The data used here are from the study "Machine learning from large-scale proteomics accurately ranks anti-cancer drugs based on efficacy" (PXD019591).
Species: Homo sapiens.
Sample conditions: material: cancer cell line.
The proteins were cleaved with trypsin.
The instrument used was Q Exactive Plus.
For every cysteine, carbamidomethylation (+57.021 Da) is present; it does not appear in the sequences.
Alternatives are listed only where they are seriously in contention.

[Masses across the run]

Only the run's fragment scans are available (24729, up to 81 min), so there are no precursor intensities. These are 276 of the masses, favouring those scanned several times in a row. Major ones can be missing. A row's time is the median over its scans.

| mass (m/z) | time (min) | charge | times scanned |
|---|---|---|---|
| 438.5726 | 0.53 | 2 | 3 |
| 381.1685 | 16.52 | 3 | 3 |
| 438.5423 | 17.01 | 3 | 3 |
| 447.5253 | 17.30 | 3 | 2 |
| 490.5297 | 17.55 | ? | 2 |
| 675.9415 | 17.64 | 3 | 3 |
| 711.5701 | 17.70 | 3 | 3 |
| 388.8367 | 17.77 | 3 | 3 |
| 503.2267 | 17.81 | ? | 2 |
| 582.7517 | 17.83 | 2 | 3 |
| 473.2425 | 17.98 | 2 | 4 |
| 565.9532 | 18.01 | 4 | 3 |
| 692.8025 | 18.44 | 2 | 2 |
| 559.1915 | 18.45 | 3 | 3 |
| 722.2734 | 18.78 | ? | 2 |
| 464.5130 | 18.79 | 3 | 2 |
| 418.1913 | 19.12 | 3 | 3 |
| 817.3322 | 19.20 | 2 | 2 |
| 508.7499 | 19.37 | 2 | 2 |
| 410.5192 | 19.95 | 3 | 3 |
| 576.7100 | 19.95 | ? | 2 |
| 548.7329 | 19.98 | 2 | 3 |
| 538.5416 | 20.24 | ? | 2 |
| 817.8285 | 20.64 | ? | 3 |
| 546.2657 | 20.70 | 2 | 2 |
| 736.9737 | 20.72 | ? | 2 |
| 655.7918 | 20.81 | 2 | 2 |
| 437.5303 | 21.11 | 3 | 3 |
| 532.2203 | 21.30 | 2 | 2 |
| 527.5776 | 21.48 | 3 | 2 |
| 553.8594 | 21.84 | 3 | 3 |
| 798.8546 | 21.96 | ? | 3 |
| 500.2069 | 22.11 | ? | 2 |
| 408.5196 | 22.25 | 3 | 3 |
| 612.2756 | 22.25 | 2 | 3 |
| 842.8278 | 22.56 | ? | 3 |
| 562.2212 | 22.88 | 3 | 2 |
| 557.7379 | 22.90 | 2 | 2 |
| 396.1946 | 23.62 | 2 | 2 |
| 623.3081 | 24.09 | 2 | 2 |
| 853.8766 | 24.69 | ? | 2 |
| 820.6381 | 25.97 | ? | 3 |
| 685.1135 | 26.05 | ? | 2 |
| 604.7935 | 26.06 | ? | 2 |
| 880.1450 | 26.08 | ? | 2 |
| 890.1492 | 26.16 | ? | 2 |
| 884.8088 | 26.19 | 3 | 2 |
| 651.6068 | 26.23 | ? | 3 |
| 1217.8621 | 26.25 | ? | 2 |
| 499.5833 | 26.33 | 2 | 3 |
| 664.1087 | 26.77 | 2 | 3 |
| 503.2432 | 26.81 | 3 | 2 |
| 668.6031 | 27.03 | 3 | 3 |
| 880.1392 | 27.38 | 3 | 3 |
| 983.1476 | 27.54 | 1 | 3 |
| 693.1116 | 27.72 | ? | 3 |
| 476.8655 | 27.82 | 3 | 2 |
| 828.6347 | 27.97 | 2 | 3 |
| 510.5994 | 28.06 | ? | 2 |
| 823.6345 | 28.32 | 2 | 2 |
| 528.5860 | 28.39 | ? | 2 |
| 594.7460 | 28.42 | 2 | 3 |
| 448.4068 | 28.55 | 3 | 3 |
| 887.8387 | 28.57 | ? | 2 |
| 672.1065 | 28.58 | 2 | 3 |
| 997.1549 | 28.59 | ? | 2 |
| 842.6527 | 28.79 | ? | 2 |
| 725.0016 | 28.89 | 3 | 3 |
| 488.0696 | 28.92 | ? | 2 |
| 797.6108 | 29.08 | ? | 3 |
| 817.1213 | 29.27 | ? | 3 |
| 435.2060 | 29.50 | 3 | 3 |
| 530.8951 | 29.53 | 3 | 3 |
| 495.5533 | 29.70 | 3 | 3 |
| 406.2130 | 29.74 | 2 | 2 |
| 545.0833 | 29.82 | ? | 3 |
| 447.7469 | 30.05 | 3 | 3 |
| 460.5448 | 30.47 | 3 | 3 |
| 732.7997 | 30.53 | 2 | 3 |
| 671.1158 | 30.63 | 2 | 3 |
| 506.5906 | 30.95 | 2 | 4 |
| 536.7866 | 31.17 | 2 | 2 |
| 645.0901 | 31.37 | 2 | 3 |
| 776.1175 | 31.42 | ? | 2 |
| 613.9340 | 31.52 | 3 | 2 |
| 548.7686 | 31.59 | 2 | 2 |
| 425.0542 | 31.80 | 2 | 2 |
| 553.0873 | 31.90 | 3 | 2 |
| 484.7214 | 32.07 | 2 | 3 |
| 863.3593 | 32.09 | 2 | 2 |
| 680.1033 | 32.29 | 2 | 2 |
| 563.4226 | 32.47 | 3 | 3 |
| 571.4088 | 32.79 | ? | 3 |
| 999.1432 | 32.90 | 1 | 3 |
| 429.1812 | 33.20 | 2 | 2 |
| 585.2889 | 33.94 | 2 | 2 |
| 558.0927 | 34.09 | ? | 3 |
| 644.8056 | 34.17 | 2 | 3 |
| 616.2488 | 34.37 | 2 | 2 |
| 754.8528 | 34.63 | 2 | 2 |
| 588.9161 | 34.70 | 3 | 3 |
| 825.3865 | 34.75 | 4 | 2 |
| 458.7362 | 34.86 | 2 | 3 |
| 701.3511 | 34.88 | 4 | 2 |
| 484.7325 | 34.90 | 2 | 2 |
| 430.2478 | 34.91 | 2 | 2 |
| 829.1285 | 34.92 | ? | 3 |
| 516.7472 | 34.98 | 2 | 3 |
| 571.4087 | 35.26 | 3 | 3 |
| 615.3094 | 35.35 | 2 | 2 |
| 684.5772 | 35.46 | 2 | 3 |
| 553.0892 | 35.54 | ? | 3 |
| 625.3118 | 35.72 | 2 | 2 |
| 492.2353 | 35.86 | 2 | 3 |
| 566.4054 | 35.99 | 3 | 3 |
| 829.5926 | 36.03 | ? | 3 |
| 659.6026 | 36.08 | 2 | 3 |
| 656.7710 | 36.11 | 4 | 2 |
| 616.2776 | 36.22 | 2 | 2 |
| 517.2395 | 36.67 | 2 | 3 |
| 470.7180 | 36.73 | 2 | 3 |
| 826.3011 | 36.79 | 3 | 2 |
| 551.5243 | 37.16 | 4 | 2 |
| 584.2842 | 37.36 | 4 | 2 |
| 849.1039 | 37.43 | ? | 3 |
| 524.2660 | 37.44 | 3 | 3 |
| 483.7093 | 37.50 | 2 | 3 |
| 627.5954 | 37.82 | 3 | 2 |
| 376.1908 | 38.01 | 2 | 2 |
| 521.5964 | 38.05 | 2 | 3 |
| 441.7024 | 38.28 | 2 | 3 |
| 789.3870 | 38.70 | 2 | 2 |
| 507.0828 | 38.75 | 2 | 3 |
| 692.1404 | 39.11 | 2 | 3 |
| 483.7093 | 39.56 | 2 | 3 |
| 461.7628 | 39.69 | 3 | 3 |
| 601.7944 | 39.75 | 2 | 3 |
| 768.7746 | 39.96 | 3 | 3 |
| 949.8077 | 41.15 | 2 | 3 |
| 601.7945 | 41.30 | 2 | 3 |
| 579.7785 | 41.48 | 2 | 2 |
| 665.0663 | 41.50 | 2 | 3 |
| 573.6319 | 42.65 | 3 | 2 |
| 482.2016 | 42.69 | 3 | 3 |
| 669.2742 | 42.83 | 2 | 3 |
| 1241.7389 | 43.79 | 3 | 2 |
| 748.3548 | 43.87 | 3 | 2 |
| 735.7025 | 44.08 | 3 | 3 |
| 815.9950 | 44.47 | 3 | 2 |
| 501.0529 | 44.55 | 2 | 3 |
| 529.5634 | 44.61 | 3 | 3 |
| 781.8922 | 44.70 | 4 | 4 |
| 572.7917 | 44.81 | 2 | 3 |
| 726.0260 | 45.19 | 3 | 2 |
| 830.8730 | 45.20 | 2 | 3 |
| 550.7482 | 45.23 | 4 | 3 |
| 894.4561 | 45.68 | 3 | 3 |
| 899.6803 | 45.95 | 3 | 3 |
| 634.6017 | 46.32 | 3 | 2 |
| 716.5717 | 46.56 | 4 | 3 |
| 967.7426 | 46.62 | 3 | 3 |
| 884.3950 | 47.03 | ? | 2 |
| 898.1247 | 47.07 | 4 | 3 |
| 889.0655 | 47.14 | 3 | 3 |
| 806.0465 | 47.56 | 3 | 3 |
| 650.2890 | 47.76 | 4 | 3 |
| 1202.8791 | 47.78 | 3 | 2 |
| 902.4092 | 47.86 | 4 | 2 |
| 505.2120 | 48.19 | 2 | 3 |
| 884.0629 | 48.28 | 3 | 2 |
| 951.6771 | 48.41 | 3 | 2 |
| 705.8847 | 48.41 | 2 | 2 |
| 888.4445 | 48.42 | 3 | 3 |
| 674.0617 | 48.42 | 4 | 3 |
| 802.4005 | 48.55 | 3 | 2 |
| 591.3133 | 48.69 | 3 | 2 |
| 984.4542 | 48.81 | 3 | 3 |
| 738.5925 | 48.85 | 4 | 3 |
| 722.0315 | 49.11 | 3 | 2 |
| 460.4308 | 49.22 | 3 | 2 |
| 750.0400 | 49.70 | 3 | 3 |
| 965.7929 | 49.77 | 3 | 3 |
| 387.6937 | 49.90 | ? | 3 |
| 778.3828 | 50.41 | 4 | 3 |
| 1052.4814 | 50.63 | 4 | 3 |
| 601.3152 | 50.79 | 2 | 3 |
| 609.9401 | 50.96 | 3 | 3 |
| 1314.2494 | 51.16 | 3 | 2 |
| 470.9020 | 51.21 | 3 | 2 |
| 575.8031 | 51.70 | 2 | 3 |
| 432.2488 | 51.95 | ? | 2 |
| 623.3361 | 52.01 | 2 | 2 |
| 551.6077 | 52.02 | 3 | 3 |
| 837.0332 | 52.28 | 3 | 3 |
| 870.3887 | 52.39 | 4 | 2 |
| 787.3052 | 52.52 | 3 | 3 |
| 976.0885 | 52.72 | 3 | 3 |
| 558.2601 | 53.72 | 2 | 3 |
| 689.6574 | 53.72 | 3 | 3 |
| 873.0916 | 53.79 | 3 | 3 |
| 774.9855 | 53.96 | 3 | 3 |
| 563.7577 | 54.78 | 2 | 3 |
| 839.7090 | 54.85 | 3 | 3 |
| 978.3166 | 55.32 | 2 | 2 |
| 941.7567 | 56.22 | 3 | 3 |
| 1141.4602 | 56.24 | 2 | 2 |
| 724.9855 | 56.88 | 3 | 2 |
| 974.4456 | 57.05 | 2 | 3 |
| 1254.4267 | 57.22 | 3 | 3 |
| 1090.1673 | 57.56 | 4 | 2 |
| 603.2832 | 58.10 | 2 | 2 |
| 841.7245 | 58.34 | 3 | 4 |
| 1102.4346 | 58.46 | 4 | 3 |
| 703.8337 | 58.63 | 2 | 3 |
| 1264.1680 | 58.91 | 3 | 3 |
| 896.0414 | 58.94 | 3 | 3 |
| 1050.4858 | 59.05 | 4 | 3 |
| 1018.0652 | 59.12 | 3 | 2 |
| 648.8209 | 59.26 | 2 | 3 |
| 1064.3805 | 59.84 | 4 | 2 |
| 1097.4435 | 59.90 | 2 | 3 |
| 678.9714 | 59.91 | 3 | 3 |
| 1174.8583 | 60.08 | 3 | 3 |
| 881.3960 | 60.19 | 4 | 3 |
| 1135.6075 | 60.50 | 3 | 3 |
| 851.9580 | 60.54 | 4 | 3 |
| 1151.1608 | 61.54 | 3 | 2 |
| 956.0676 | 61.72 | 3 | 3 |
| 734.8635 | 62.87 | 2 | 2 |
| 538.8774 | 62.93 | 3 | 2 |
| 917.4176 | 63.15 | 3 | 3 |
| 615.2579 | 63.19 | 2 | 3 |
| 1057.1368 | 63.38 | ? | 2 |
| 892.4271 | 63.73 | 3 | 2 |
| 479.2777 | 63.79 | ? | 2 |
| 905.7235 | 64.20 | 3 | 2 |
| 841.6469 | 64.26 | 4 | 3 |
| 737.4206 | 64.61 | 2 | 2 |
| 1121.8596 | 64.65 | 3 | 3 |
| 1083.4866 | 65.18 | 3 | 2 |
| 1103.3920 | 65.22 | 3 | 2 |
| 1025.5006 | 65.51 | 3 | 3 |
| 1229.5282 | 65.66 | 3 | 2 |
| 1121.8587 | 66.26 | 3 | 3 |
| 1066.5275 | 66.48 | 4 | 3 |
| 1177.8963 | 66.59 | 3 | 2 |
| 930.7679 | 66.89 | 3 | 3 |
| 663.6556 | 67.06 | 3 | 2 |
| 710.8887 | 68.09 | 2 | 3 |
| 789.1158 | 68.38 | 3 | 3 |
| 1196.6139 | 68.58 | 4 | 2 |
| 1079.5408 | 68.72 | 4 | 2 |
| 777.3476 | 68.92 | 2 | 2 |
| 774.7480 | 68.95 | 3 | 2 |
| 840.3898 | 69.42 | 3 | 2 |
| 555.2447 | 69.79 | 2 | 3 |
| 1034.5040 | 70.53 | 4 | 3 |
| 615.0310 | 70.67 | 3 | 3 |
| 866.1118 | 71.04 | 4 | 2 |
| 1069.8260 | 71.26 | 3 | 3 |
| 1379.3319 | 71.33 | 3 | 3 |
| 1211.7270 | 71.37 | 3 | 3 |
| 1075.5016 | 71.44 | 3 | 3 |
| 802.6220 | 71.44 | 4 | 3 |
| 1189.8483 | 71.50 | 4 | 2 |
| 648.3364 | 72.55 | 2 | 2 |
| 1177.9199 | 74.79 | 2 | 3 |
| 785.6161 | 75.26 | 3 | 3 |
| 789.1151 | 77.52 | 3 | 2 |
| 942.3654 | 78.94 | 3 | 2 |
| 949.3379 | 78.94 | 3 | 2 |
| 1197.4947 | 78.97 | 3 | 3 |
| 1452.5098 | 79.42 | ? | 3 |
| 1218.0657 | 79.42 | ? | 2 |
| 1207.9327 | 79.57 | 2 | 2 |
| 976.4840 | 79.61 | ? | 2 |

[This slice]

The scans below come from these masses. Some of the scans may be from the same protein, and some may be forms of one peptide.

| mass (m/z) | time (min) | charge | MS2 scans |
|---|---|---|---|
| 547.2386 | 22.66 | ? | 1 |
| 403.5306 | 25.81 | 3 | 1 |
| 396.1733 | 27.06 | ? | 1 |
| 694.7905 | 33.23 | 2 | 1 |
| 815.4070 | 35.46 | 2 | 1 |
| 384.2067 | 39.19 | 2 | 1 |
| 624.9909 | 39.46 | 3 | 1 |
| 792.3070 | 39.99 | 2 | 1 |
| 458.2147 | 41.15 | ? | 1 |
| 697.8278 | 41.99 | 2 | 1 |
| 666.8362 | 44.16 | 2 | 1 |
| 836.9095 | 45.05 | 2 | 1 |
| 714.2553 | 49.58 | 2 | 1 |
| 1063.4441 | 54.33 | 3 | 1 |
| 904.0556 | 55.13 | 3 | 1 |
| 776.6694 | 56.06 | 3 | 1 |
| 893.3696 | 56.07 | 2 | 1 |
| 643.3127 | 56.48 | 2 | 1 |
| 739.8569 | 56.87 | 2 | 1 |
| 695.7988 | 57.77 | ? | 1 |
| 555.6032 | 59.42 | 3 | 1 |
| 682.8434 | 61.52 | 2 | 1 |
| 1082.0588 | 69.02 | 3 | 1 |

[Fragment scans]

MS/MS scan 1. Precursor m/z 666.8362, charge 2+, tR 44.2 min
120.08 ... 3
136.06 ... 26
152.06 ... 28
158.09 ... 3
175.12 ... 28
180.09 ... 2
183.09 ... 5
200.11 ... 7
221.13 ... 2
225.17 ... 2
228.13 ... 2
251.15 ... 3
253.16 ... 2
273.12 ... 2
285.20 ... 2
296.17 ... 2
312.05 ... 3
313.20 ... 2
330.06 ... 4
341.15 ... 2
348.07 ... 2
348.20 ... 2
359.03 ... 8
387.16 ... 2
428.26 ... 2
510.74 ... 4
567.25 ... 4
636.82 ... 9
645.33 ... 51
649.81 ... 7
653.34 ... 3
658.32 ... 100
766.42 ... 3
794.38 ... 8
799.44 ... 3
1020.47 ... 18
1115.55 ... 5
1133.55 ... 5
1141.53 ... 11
Top candidate: (+43.01)-RLPENLYNDR - 90%
Protein: Cytochrome b-c1 complex subunit 7 (UQCRB, P14927)
Assignments: {"precursor-NH3++": 658.32, "y1+": 175.12, "y8+": 1020.47, "b9-NH3+": 1141.53, "y6+": 794.38, "b1+": 200.11, "y9-H2O+": 1115.55, "y9+": 1133.55, "y8++": 510.74, "y4+": 567.25, "b6+": 766.42, "y1-NH3+": 158.09, "b5+": 653.34, "y3-NH3+": 387.16, "PEN internal": 341.15, "b2-NH3+": 296.17, "b2+": 313.20, "a2+": 285.20, "y2-NH3+": 273.12, "NL internal": 228.13}

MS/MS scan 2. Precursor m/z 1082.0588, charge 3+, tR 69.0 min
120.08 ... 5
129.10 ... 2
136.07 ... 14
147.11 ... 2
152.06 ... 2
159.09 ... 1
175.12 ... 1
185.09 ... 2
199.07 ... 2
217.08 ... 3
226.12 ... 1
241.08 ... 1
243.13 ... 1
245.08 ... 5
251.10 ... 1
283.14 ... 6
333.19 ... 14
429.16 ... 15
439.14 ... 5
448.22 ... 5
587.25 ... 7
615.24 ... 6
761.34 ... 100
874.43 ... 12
Top candidate: YFDTNS(+79.97)EVEEES(+79.97)EEDEDYIPSEDWK - 20% or YFDT(+79.97)NSEVEEES(+79.97)EEDEDYIPSEDWK - 10% or YFDT(+79.97)NS(+79.97)EVEEESEEDEDYIPSEDWK - 10% or YFDTNSEVEEES(+79.97)EEDEDY(+79.97)IPSEDWK - 5%
The peaks do not settle the modification site.
Protein: Mesoderm induction early response protein 1 (MIER1, Q8N108), if the peptide is right
Assignments for the first candidate: {"y6+": 761.34, "PSED internal": 429.16, "imm(Y)": 136.07, "y2+": 333.19, "y7+": 874.43, "PSEDW internal": 615.24, "a2+": 283.14, "ED internal": 245.08, "imm(F)": 120.08, "y3+": 448.22, "DT internal": 217.08, "DT-H2O internal": 199.07, "y1+": 147.11, "PS internal": 185.09, "y1-H2O+": 129.10, "imm(W)": 159.09}

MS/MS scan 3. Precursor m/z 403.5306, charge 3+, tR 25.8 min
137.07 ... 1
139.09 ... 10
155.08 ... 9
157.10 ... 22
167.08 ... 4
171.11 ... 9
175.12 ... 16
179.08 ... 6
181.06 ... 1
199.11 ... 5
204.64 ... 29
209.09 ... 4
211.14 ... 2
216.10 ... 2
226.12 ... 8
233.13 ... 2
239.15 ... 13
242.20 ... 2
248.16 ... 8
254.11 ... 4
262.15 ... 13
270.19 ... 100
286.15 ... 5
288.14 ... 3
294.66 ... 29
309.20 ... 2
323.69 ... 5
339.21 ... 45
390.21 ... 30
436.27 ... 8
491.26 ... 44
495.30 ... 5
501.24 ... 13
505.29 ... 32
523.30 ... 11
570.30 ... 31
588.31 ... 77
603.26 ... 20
Top candidate: RLS(+79.97)PSPTSQR - 95%
Protein: Prelamin-A/C (LMNA, P02545)
Assignments: {"b2+": 270.19, "y5+": 588.31, "b3-H3PO4+": 339.21, "y4+": 491.26, "y5-H2O+": 570.30, "y3+": 390.21, "y5++": 294.66, "b5-H2O+": 603.26, "y1+": 175.12, "b5-H3PO4++": 262.15, "b5-H3PO4+": 523.30, "PT-CO internal": 171.11, "b4-H3PO4+": 436.27, "PT internal": 199.11, "y2-NH3+": 286.15, "a2+": 242.20, "SQ internal": 216.10}

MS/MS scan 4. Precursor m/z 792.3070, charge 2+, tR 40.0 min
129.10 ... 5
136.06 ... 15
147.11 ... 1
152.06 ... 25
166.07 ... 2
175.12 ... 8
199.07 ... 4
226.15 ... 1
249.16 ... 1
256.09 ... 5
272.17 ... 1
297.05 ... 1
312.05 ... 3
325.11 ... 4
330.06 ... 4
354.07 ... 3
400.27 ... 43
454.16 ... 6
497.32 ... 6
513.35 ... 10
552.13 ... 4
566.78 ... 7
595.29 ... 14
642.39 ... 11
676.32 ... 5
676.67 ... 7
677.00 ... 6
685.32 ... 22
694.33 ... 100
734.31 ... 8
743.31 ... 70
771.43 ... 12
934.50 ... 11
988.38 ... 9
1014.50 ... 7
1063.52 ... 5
Top candidate: S(+79.97)EGS(+79.97)EYEEIPKR - 65% or S(+79.97)EGS(+79.97)EYEELPKR - 30%
Leucine and isoleucine cannot be told apart here.
Protein: Protein PRRC2A (PRRC2A, P48634) (or a close relative)
Assignments for the first candidate: {"precursor-H3PO4++": 743.31, "y3+": 400.27, "y10-H3PO4++": 595.29, "y6+": 771.43, "y7+": 934.50, "y5+": 642.39, "y4+": 513.35, "y1+": 175.12, "y9-H3PO4++": 566.78, "b3-H3PO4+": 256.09, "b5-H3PO4+": 552.13, "b2-H3PO4+": 199.07, "b3+": 354.07, "b2+": 297.05, "PK internal": 226.15}

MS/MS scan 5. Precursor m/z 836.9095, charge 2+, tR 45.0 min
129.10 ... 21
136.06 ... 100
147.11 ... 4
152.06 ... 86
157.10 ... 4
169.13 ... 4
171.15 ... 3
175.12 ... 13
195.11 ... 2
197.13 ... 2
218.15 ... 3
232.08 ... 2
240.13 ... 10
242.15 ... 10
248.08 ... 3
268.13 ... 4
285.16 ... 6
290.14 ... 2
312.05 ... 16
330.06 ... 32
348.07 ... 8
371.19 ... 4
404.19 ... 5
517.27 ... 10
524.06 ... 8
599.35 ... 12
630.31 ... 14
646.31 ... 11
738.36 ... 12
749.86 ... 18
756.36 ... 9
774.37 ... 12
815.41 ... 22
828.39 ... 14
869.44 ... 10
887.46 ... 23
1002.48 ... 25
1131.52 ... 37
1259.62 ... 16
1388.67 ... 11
Top candidate: (+43.01)-LQEKEDLQELNDR - 90%
Protein: Prelamin-A/C (LMNA, P02545)
Assignments: {"y9+": 1131.52, "y8+": 1002.48, "y7+": 887.46, "a1+": 129.10, "b12++": 749.86, "y10+": 1259.62, "y10++": 630.31, "precursor-NH3++": 828.39, "y1+": 175.12, "y6+": 774.37, "y11+": 1388.67, "y5+": 646.31, "y7-H2O+": 869.44, "LQ internal": 242.15, "y4+": 517.27, "y6-H2O+": 756.36, "b2+": 285.16, "y3+": 404.19, "b1+": 157.10, "LQE internal": 371.19, "b2-NH3+": 268.13, "y2+": 290.14}

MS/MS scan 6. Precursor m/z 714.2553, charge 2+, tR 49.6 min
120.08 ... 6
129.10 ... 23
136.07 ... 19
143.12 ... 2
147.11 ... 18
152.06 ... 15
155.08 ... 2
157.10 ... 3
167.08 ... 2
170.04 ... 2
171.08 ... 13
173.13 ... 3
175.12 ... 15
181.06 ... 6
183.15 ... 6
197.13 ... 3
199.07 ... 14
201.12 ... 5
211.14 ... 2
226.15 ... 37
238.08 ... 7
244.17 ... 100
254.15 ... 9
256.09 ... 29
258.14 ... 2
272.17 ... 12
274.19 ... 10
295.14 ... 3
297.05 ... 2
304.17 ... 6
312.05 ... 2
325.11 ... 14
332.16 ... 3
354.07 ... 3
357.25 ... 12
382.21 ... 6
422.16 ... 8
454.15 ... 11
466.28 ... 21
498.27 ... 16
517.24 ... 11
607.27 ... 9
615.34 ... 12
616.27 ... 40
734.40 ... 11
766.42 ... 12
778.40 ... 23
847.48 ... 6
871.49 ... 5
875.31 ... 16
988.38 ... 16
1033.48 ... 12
Top candidate: S(+79.97)EGS(+79.97)EYEEIPK - 65% or S(+79.97)EGS(+79.97)EYEELPK - 30%
Leucine and isoleucine cannot be told apart here.
Protein: Protein PRRC2A (PRRC2A, P48634) (or a close relative)
Assignments for the first candidate: {"y2+": 244.17, "y2-H2O+": 226.15, "b3-H3PO4+": 256.09, "y1-H2O+": 129.10, "y6+": 778.40, "y1+": 147.11, "b2-H3PO4+": 199.07, "y5+": 615.34, "y9-H3PO4+": 1033.48, "y3+": 357.25, "y9-H3PO4++": 517.24, "EYE internal": 422.16, "b3+": 354.07, "b2+": 297.05}

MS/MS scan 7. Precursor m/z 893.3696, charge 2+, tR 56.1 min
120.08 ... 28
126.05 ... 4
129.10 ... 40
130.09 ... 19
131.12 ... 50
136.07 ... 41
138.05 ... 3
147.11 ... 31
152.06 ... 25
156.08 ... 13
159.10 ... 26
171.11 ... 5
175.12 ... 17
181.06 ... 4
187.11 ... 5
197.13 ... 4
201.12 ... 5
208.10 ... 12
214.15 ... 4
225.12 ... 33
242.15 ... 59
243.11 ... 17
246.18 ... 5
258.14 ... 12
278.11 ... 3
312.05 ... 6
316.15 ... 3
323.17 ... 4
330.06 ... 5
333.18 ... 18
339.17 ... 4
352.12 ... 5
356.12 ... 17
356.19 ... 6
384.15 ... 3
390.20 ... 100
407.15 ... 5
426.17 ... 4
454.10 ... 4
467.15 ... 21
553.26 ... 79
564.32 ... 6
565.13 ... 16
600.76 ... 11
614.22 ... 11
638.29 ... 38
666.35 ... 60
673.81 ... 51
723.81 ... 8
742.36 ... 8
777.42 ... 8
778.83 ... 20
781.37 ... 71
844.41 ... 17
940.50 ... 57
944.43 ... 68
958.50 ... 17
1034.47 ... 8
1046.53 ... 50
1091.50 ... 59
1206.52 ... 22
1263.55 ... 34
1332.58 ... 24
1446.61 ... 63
Top candidate: IQNS(+79.97)GDFYDLYGGEK - 99%
Protein: Tyrosine-protein phosphatase non-receptor type 6 (PTPN6, P29350)
Assignments: {"y4+": 390.20, "y5+": 553.26, "y7+": 781.37, "y8+": 944.43, "y13-H3PO4+": 1446.61, "y6+": 666.35, "b2+": 242.15, "y9+": 1091.50, "y1-H2O+": 129.10, "y11+": 1263.55, "b2-NH3+": 225.12, "y1+": 147.11, "imm(F)": 120.08, "y12-H3PO4+": 1332.58, "y10+": 1206.52, "y1-NH3+": 130.09, "y3+": 333.18, "QN internal": 243.11, "y2-H2O+": 258.14, "y13-H3PO4++": 723.81, "b3+": 356.19, "YGGE internal": 407.15, "a2+": 214.15, "b3-NH3+": 339.17, "NS(+79.97)GD internal": 454.10, "DFY internal": 426.17, "y3-NH3+": 316.15, "YGG internal": 278.11}

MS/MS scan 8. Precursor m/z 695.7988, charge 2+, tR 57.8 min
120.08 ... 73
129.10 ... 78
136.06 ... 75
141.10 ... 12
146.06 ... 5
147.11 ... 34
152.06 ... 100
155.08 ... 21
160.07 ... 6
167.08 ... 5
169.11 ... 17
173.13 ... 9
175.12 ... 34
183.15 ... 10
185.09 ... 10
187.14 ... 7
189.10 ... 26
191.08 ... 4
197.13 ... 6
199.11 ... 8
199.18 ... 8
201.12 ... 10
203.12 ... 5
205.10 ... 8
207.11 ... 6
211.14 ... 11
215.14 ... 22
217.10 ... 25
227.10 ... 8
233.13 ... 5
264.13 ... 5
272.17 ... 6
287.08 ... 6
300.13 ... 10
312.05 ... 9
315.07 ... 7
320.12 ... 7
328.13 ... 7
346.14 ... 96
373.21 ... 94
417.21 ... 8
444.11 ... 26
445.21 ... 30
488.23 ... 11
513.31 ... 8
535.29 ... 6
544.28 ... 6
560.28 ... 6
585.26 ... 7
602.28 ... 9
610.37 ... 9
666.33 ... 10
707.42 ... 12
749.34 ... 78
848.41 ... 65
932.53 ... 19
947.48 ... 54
Top candidate: S(+79.97)FEVVFNDPEK - 99%
Protein: Thioredoxin-interacting protein (TXNIP, Q9H3M7)
Assignments: {"b3-H3PO4+": 346.14, "y3+": 373.21, "y6+": 749.34, "y1-H2O+": 129.10, "imm(F)": 120.08, "y7+": 848.41, "y8+": 947.48, "y1+": 147.11, "b4-H3PO4+": 445.21, "b3+": 444.11, "b2-H3PO4+": 217.10, "y4+": 488.23, "y5+": 602.28, "PE internal": 227.10, "PE-CO internal": 199.11, "b2+": 315.07, "b5-H3PO4+": 544.28, "a2+": 287.08}

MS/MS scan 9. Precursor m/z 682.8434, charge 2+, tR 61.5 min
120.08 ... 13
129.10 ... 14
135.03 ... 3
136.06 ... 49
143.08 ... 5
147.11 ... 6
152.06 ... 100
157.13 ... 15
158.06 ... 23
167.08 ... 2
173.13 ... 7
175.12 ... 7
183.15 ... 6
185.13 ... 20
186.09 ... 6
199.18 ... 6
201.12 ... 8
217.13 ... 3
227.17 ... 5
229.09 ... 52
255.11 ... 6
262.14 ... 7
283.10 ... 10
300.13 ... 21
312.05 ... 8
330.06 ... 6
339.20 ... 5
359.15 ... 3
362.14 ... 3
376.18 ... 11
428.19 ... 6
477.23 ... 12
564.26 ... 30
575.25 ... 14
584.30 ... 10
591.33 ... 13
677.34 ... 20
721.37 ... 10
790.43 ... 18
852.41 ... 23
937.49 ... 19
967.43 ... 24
Top candidate: (+43.01)-NAAQFLLSTNDK - 90%
Protein: Serine/threonine-protein phosphatase 2A 55 kDa regulatory subunit B alpha isoform (PPP2R2A, P63151)
Assignments: {"b2+": 229.09, "y5+": 564.26, "b1+": 158.06, "b3+": 300.13, "y6+": 677.34, "y8+": 937.49, "y7+": 790.43, "y1-H2O+": 129.10, "b5+": 575.25, "imm(F)": 120.08, "y4+": 477.23, "y3+": 376.18, "b3-NH3+": 283.10, "LS internal": 201.12, "LS-CO internal": 173.13, "y2+": 262.14, "y1+": 147.11, "LL-CO internal": 199.18, "b4+": 428.19, "LL internal": 227.17, "AA internal": 143.08, "y3-NH3+": 359.15}

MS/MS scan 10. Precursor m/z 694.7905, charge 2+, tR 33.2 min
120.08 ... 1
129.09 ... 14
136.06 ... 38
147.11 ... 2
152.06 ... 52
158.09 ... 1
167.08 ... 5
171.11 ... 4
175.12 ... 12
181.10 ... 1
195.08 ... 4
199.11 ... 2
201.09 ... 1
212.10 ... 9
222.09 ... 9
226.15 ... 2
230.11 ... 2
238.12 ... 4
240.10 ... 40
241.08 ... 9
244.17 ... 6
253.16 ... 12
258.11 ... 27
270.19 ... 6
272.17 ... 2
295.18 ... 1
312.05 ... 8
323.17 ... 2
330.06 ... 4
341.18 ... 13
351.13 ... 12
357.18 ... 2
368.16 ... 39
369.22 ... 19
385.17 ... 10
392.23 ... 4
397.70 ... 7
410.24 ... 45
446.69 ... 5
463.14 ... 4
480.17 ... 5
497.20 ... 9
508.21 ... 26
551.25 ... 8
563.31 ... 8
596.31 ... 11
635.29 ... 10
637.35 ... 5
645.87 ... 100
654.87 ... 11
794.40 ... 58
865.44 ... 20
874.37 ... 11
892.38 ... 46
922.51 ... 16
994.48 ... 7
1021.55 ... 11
Top candidate: (-17.03)-QQQEPTGEPS(+79.97)PK - 99%
Protein: High mobility group protein HMGI-C (HMGA2, P52926)
Assignments: {"y8-H3PO4+": 794.40, "y8+": 892.38, "y4-H3PO4+": 410.24, "b2+": 240.10, "b3+": 368.16, "QE internal": 258.11, "y4+": 508.21, "b3-NH3+": 351.13, "y6-H3PO4+": 596.31, "y8-H2O+": 874.37, "EPTG internal": 385.17, "b2-H2O+": 222.09, "b4+": 497.20, "a2+": 212.10, "y8-H3PO4++": 397.70, "y2+": 244.17, "b4-NH3+": 480.17, "y8++": 446.69, "PT-CO internal": 171.11, "QE-CO internal": 230.11, "y1+": 147.11, "y2-H2O+": 226.15, "PT internal": 199.11, "PT-H2O internal": 181.10}

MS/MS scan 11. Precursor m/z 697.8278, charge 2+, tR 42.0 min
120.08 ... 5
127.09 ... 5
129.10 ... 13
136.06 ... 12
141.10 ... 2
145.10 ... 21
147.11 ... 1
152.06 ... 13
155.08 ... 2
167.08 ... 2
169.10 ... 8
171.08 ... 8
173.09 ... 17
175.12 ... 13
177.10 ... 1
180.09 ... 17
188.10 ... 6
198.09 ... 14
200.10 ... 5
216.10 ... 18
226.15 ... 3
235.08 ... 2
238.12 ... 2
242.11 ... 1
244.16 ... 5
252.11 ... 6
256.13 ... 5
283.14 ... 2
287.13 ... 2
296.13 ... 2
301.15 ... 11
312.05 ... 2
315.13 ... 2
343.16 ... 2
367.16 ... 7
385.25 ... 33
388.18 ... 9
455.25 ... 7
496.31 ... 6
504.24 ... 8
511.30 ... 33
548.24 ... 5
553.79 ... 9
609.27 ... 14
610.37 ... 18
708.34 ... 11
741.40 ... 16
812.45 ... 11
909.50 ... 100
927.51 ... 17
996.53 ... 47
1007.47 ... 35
Top candidate: TAQSPAMVGS(+79.97)PIR - 99%
Protein: Transcription initiation factor TFIID subunit 3 (TAF3, Q5VWG9)
Assignments: {"y9-H3PO4+": 909.50, "y10-H3PO4+": 996.53, "y9+": 1007.47, "y5-H3PO4+": 511.30, "y3+": 385.25, "a2+": 145.10, "QS internal": 216.10, "y6-H3PO4+": 610.37, "b2+": 173.09, "y7-H3PO4+": 741.40, "QS-H2O internal": 198.09, "y5+": 609.27, "y1+": 175.12, "b3+": 301.15, "y8-H3PO4+": 812.45, "y6+": 708.34, "b4+": 388.18, "PA internal": 169.10, "y9++": 504.24, "y9-H3PO4++": 455.25, "QS-CO internal": 188.10, "SPA internal": 256.13, "AQ internal": 200.10, "b3-H2O+": 283.14, "PA-CO internal": 141.10, "b2-H2O+": 155.08, "SPA-H2O internal": 238.12, "AQS internal": 287.13}

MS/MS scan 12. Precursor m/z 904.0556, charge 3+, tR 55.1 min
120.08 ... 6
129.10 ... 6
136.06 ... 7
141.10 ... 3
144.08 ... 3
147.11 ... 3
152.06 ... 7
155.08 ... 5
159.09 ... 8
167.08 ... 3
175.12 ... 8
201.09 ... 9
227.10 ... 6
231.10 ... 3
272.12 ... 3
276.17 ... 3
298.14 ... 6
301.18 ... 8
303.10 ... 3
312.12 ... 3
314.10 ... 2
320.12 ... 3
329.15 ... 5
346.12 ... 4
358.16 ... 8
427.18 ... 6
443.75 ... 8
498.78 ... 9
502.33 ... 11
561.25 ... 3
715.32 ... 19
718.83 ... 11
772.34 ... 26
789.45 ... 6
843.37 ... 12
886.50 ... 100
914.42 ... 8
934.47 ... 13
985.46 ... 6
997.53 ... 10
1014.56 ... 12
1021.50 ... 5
Top candidate: ESDMEHS(+79.97)PSATEDSLQPATDLLTR - 50% or ESDMEHSPS(+79.97)ATEDSLQPATDLLTR - 10% or ESDMEHSPSATEDS(+79.97)LQPATDLLTR - 10% or ESDMEHSPSAT(+79.97)EDSLQPATDLLTR - 10%
The peaks do not settle the modification site.
Protein: Zinc finger protein ZFPM2 (ZFPM2, Q8WW38), if the peptide is right
Assignments for the first candidate: {"y8+": 886.50, "y9+": 1014.56, "y4+": 502.33, "y9-NH3+": 997.53, "y9-H2O++": 498.78, "y1+": 175.12, "y8++": 443.75, "y7+": 789.45, "TED internal": 346.12, "TE internal": 231.10, "y2+": 276.17, "b3-H2O+": 314.10}

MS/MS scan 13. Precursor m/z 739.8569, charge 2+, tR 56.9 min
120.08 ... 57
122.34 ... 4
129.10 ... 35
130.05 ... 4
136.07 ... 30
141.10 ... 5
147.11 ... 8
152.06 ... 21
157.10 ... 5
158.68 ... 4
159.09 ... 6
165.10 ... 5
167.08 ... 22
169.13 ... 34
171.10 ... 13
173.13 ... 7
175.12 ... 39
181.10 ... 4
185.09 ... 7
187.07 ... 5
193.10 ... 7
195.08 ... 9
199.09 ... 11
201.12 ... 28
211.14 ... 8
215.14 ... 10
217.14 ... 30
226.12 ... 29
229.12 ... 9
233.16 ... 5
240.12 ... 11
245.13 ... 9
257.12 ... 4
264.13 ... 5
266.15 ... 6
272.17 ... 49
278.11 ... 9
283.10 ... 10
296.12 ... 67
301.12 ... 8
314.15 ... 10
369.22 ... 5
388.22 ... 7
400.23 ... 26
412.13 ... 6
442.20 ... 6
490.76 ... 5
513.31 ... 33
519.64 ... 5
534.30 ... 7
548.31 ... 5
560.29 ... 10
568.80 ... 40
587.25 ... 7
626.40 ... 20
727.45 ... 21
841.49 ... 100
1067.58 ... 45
Top candidate: LMS(+79.97)PENTLLQPR - 99%
Protein: DEP domain-containing mTOR-interacting protein (DEPTOR, Q8TB45)
Assignments: {"y7+": 841.49, "y2+": 272.17, "y9+": 1067.58, "y10-H3PO4++": 568.80, "y1+": 175.12, "y4+": 513.31, "a2+": 217.14, "QP internal": 226.12, "y3+": 400.23, "y6+": 727.45, "y5+": 626.40, "TL internal": 215.14, "b3-H3PO4+": 314.15, "b2+": 245.13, "y9++": 534.30, "b3+": 412.13}

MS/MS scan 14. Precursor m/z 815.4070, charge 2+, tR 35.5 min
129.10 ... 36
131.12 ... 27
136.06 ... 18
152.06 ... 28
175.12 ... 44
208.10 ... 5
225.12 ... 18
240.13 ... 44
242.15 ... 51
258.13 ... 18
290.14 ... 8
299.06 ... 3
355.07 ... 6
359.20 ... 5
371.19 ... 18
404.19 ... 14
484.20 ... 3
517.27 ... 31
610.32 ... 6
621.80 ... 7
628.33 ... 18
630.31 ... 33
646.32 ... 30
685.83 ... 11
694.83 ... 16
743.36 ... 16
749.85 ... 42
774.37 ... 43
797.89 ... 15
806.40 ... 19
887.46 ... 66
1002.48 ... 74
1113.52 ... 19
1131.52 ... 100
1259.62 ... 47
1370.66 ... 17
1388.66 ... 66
Compared with scan 5, this peptide measures about 43.00 Da lighter. Shared peaks include scan 5's y5+, y6+, y7+, y8+, y9+, y10+, y10++ and y11+. Shifted by that mass: scan 5's b2+ to 242.15.
Top candidate: LQEKEDLQELNDR - 99%
Protein: Prelamin-A/C (LMNA, P02545)
Assignments: {"y9+": 1131.52, "y8+": 1002.48, "y7+": 887.46, "y11+": 1388.66, "b2+": 242.15, "y10+": 1259.62, "y1+": 175.12, "y6+": 774.37, "y12-H2O++": 749.85, "y10++": 630.31, "y4+": 517.27, "y5+": 646.32, "y9-H2O+": 1113.52, "precursor-H2O++": 806.40, "b5+": 628.33, "b3+": 371.19, "b2-NH3+": 225.12, "y11-H2O+": 1370.66, "y11++": 694.83, "b6+": 743.36, "y3+": 404.19, "y11-H2O++": 685.83, "y2+": 290.14, "y10-NH3++": 621.80, "b5-H2O+": 610.32}

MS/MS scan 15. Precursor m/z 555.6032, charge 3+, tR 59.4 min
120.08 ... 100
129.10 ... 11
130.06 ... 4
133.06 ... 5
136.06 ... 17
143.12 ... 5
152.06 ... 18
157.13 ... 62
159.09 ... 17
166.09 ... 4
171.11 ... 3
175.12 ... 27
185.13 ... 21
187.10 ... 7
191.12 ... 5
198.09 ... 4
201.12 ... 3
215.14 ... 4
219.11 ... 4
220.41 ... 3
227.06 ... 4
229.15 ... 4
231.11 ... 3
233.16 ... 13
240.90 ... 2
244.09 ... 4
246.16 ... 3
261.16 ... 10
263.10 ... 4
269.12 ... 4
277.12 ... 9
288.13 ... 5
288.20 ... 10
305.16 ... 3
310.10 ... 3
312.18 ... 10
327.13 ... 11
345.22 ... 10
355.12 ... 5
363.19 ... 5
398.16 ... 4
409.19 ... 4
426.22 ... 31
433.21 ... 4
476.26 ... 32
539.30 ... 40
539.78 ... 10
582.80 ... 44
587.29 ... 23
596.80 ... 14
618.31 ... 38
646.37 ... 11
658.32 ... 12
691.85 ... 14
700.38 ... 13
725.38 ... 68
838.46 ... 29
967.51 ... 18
Top candidate: ALFAS(+79.97)QELWLNHR - 99%
Protein: Zinc finger protein 574 (ZNF574, Q6ZN55)
Assignments: {"imm(F)": 120.08, "y5+": 725.38, "a2+": 157.13, "y9-H3PO4++": 582.80, "y4+": 539.30, "y10-H3PO4++": 618.31, "y3+": 426.22, "y6+": 838.46, "y1+": 175.12, "b2+": 185.13, "y7+": 967.51, "imm(W)": 159.09, "y11-H3PO4++": 691.85, "LF-CO internal": 233.16, "y2+": 312.18, "LF internal": 261.16, "y5++": 363.19, "FA-CO internal": 191.12, "y3-NH3+": 409.19, "FA internal": 219.11}

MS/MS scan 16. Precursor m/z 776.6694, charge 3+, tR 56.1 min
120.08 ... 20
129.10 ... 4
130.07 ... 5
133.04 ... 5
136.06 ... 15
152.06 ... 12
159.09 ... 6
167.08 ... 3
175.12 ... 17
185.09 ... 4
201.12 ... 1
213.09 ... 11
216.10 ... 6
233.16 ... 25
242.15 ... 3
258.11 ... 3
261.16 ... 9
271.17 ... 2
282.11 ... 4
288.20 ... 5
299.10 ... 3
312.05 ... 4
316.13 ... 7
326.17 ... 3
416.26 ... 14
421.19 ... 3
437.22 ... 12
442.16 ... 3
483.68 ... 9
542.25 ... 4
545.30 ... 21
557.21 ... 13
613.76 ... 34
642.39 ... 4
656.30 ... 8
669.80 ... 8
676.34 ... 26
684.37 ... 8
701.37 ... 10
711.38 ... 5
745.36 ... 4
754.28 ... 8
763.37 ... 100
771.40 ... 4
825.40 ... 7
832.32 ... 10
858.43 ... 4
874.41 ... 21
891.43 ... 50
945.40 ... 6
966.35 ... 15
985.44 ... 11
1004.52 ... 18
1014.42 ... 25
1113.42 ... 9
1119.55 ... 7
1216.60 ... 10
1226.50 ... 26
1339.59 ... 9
Top candidate: IFCCHGGLS(+79.97)PDLQSMEQIR - 99%
Protein: Serine/threonine-protein phosphatase PP1-alpha catalytic subunit (PPP1CA, P62136) (or a close relative)
Assignments: {"y6+": 763.37, "y7+": 891.43, "b11-H3PO4++": 613.76, "y5+": 676.34, "b11-H3PO4+": 1226.50, "a2+": 233.16, "b9-H3PO4+": 1014.42, "y4+": 545.30, "imm(F)": 120.08, "y8+": 1004.52, "y1+": 175.12, "y3+": 416.26, "y7-H2O++": 437.22, "PD internal": 213.09, "y17-H3PO4++": 985.44, "b7+": 832.32, "y10+": 1216.60, "b12-H3PO4+": 1339.59, "b2+": 261.16, "y9+": 1119.55, "y15-H3PO4++": 825.40, "b8+": 945.40, "y2+": 288.20, "imm(C(cam))": 133.04, "PD-CO internal": 185.09, "y6-H2O+": 745.36, "PDL internal": 326.17, "LQ internal": 242.15, "EQ internal": 258.11, "b3+": 421.19, "y2-NH3+": 271.17}

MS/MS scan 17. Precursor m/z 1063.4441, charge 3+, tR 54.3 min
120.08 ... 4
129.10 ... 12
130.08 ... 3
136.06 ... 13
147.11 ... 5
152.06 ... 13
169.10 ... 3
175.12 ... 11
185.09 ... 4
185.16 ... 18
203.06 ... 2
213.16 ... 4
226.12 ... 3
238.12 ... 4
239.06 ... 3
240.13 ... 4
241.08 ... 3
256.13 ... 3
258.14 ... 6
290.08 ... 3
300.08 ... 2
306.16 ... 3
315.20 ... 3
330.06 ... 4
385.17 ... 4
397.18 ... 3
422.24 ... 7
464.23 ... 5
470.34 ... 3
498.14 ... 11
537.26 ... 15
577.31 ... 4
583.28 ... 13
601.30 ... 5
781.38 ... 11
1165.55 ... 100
Top candidate: VLS(+79.97)GNCNHQEGTSSDDELPSAEMIDFQK - 20% or VLSGNCNHQEGTSS(+79.97)DDELPSAEMIDFQK - 15% or VLSGNCNHQEGTS(+79.97)SDDELPSAEMIDFQK - 15% or VLSGNCNHQEGT(+79.97)SSDDELPSAEMIDFQK - 10%
The peaks do not settle the modification site.
Protein: Intron Large complex component GCFC2 (GCFC2, P16383), if the peptide is right
Assignments for the first candidate: {"y10+": 1165.55, "a2+": 185.16, "y4+": 537.26, "y10++": 583.28, "y1-H2O+": 129.10, "y3+": 422.24, "y2-NH3+": 258.14, "y1+": 147.11, "PSAE internal": 385.17, "imm(F)": 120.08, "PS internal": 185.09, "PSA-H2O internal": 238.12, "b2+": 213.16, "y1-NH3+": 130.08, "PSA internal": 256.13, "SD internal": 203.06}

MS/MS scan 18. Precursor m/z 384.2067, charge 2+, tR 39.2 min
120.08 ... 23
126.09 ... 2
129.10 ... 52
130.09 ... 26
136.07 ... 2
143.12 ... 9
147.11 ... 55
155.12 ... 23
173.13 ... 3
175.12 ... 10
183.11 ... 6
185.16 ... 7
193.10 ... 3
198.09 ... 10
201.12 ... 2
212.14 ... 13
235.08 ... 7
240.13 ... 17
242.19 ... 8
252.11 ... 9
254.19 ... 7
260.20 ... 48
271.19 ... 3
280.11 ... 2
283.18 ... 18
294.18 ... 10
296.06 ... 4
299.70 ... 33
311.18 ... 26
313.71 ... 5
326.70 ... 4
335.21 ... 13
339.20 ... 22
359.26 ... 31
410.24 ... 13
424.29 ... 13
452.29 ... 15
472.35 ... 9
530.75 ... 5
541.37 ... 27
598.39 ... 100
Top candidate: AGS(+79.97)IVLK - 99%
Protein: Actin-related protein 2/3 complex subunit 5 (ARPC5, O15511)
Assignments: {"y6-H3PO4+": 598.39, "y1+": 147.11, "y2+": 260.20, "y6-H3PO4++": 299.70, "y3+": 359.26, "y5-H3PO4+": 541.37, "y1-NH3+": 130.09, "b5-H3PO4+": 410.24, "b3-H3PO4+": 198.09, "y4+": 472.35, "y2-H2O+": 242.19, "b3+": 296.06, "y5-H3PO4++": 271.19}

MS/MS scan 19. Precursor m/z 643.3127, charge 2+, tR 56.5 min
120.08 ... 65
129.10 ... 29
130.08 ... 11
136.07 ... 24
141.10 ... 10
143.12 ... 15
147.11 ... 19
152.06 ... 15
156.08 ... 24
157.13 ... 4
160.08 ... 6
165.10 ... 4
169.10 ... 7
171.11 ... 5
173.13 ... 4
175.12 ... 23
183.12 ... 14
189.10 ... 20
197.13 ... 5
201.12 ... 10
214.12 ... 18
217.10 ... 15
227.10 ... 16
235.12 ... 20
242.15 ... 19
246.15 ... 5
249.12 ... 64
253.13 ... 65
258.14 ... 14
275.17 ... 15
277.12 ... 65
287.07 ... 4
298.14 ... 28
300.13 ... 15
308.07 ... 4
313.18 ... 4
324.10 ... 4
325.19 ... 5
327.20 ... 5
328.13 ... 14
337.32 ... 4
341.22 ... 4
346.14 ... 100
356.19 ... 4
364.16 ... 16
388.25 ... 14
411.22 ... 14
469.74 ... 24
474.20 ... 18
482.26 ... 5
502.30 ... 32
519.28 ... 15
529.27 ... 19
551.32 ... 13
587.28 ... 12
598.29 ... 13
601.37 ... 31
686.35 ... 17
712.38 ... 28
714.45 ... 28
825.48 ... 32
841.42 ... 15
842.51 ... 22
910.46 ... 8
Top candidate: S(+79.97)FEQLVNLQK - 99%
Protein: Chromodomain-helicase-DNA-binding protein 1-like (CHD1L, Q86WJ1)
Assignments: {"b3-H3PO4+": 346.14, "imm(F)": 120.08, "y4+": 502.30, "y7-NH3+": 825.48, "y5+": 601.37, "y1-H2O+": 129.10, "y6+": 714.45, "y7+": 842.51, "y1+": 147.11, "b4-H3PO4+": 474.20, "b6-H3PO4+": 686.35, "b2-H3PO4+": 217.10, "y2+": 275.17, "y3+": 388.25, "y2-NH3+": 258.14, "b5-H3PO4+": 587.28, "y1-NH3+": 130.08, "LVN internal": 327.20, "NLQ internal": 356.19, "a2+": 287.07, "QLV internal": 341.22}

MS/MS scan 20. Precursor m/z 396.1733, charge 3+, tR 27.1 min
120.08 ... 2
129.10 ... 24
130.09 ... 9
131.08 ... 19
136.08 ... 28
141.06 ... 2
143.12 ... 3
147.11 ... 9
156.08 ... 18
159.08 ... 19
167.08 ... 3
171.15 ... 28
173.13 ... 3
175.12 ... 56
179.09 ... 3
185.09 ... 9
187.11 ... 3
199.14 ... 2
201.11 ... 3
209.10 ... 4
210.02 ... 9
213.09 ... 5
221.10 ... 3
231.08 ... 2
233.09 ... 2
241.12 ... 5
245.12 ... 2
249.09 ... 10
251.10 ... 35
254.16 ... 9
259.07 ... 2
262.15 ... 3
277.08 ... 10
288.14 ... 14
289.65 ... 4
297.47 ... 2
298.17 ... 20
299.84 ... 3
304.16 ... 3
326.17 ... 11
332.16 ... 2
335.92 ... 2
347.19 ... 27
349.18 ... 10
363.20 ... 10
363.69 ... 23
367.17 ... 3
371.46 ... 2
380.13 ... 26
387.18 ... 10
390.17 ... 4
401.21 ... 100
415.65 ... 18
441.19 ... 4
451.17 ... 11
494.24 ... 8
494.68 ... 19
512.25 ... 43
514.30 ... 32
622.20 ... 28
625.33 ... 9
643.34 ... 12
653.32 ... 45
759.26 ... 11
Top candidate: NLSLHT(+79.97)S(+79.97)VR - 65%
Protein: Scavenger receptor class A member 3 (SCARA3, Q6AZY7), if the peptide is right
Assignments: {"y1+": 175.12, "y4+": 622.20, "y5++": 380.13, "y5+": 759.26, "precursor-H2O+++": 390.17, "y3+": 441.19, "y3++": 221.10}

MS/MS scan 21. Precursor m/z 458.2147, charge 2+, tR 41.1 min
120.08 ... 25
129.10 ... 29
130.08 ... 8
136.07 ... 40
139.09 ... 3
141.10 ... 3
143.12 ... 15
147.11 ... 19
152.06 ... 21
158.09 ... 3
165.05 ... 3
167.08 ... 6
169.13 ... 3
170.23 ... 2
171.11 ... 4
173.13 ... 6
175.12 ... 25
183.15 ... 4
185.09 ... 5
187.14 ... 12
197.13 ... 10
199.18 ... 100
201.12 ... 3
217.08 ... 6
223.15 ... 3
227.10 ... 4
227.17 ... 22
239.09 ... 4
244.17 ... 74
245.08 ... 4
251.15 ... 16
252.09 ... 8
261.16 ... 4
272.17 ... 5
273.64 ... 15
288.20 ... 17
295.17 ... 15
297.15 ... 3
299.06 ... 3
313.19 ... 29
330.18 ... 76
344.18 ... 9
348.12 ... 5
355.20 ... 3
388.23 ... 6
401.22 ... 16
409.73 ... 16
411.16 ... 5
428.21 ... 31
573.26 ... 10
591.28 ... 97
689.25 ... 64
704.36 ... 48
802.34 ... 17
Top candidate: LLYDS(+79.97)PK - 99%
Protein: MAP kinase-activated protein kinase 3 (MAPKAPK3, Q16644)
Assignments: {"a2+": 199.18, "y5-H3PO4+": 591.28, "y2+": 244.17, "y5+": 689.25, "y6-H3PO4+": 704.36, "y4-H3PO4+": 428.21, "y1-H2O+": 129.10, "y3-H3PO4+": 313.19, "b2+": 227.17, "y1+": 147.11, "y6+": 802.34, "y1-NH3+": 130.08, "y3+": 411.16}

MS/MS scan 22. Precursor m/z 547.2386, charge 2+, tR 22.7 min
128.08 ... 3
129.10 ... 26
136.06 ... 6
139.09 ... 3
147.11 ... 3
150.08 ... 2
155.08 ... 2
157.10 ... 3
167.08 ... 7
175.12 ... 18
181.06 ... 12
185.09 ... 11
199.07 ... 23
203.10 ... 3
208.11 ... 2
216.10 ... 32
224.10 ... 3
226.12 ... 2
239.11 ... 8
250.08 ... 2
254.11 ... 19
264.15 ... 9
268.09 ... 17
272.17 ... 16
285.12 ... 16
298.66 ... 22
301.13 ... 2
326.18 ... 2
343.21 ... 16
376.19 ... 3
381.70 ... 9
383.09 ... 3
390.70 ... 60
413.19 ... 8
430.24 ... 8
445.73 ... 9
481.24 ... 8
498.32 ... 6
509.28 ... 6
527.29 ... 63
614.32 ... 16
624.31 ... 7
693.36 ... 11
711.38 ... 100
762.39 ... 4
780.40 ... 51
Top candidate: SQS(+79.97)PSPSPAR - 99%
Protein: CLK4-associating serine/arginine rich protein (CLASRP, Q8N2M8)
Assignments: {"y7+": 711.38, "y5+": 527.29, "y8-H3PO4++": 390.70, "y8-H3PO4+": 780.40, "b2+": 216.10, "b2-NH3+": 199.07, "y6-H2O++": 298.66, "y1+": 175.12, "b3-H3PO4+": 285.12, "y3+": 343.21, "y6+": 614.32, "y7-H2O+": 693.36, "PS internal": 185.09, "y5++": 264.15, "y4+": 430.24, "PS-H2O internal": 167.08, "y5-H2O+": 509.28, "PS-CO internal": 157.10, "b3+": 383.09, "y3-NH3+": 326.18}

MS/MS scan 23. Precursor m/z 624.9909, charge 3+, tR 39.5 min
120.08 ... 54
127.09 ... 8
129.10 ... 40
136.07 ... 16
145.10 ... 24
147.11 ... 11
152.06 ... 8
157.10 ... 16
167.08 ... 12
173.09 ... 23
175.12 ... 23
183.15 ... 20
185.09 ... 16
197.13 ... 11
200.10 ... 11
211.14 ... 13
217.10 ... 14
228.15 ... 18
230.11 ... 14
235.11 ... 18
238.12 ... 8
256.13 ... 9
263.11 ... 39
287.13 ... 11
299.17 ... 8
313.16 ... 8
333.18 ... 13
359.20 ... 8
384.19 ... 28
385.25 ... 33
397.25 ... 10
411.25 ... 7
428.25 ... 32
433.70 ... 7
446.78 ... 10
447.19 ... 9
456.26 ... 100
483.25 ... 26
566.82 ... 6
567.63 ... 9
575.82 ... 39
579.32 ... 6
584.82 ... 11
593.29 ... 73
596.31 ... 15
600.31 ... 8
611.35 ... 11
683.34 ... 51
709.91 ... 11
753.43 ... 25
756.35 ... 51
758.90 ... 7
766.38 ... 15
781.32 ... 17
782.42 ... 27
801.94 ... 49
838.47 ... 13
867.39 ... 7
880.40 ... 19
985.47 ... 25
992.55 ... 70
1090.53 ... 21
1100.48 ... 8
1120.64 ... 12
Top candidate: ATPSAQVKPIVSAS(+79.97)PPSR - 98%
Protein: RNA-binding protein 33 (RBM33, Q96EV2)
Assignments: {"y4+": 456.26, "y10-H3PO4+": 992.55, "y7-H3PO4+": 683.34, "y16-H3PO4++": 801.94, "PSAQ internal": 384.19, "y8-H3PO4+": 782.42, "PSAQV internal": 483.25, "y15-H3PO4++": 753.43, "a2+": 145.10, "b2+": 173.09, "y1+": 175.12, "y10+": 1090.53, "y8+": 880.40, "y7+": 781.32, "y6-H3PO4+": 596.31, "y11-H3PO4+": 1120.64, "PSAQVK internal": 611.35, "SAQ internal": 287.13, "y14-H3PO4++": 709.91, "y16+++": 567.63, "PSA internal": 256.13, "AQV internal": 299.17, "y3+": 359.20, "PSA-H2O internal": 238.12, "y14++": 758.90}

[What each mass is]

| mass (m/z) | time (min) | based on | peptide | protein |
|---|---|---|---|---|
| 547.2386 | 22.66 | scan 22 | SQS(+79.97)PSPSPAR | CLASRP |
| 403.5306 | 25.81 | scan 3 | RLS(+79.97)PSPTSQR | LMNA |
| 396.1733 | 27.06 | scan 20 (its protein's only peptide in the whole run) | NLSLHT(+79.97)S(+79.97)VR (uncertain) | SCARA3, if the peptide is right (rests on one peptide) |
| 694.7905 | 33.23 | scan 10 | (-17.03)-QQQEPTGEPS(+79.97)PK | HMGA2 |
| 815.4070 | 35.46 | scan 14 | LQEKEDLQELNDR | LMNA |
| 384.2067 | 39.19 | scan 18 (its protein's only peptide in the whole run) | AGS(+79.97)IVLK | ARPC5 (rests on one peptide) |
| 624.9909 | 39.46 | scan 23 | ATPSAQVKPIVSAS(+79.97)PPSR | RBM33 |
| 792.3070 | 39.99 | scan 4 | S(+79.97)EGS(+79.97)EYEEIPKR (I or L uncertain) | PRRC2A (or a close relative) |
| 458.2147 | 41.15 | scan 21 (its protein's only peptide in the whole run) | LLYDS(+79.97)PK | MAPKAPK3 (rests on one peptide) |
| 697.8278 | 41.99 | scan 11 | TAQSPAMVGS(+79.97)PIR | TAF3 |
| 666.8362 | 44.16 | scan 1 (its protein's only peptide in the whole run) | (+43.01)-RLPENLYNDR | UQCRB (rests on one peptide) |
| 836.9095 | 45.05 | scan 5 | (+43.01)-LQEKEDLQELNDR | LMNA |
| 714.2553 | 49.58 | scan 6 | S(+79.97)EGS(+79.97)EYEEIPK (I or L uncertain) | PRRC2A (or a close relative) |
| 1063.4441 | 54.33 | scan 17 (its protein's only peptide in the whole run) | VLS(+79.97)GNCNHQEGTSSDDELPSAEMIDFQK (only a guess) | GCFC2, if the peptide is right (rests on one peptide) |
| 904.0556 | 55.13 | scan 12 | ESDMEHS(+79.97)PSATEDSLQPATDLLTR (uncertain) | ZFPM2, if the peptide is right |
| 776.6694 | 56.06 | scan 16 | IFCCHGGLS(+79.97)PDLQSMEQIR | PPP1CA (or a close relative) |
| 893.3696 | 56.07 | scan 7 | IQNS(+79.97)GDFYDLYGGEK | PTPN6 |
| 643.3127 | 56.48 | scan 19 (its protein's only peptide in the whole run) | S(+79.97)FEQLVNLQK | CHD1L (rests on one peptide) |
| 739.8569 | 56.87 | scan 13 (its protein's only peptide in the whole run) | LMS(+79.97)PENTLLQPR | DEPTOR (rests on one peptide) |
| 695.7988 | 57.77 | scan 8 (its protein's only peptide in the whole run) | S(+79.97)FEVVFNDPEK | TXNIP (rests on one peptide) |
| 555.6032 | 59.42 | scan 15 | ALFAS(+79.97)QELWLNHR | ZNF574 |
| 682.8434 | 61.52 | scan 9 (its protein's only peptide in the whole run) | (+43.01)-NAAQFLLSTNDK | PPP2R2A (rests on one peptide) |
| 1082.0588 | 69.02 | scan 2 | YFDTNS(+79.97)EVEEES(+79.97)EEDEDYIPSEDWK (only a guess) | MIER1, if the peptide is right |

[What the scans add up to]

- Scans 3, 5 and 14: 2 peptides of Prelamin-A/C (LMNA, P02545). These scans cover residues 29-41 and 388-397 of its 664 residues.
- Scans 4 and 6: 2 peptides of Protein PRRC2A (PRRC2A, P48634). These scans cover residues 1089-1100 of its 2157 residues. Each could also come from a close relative.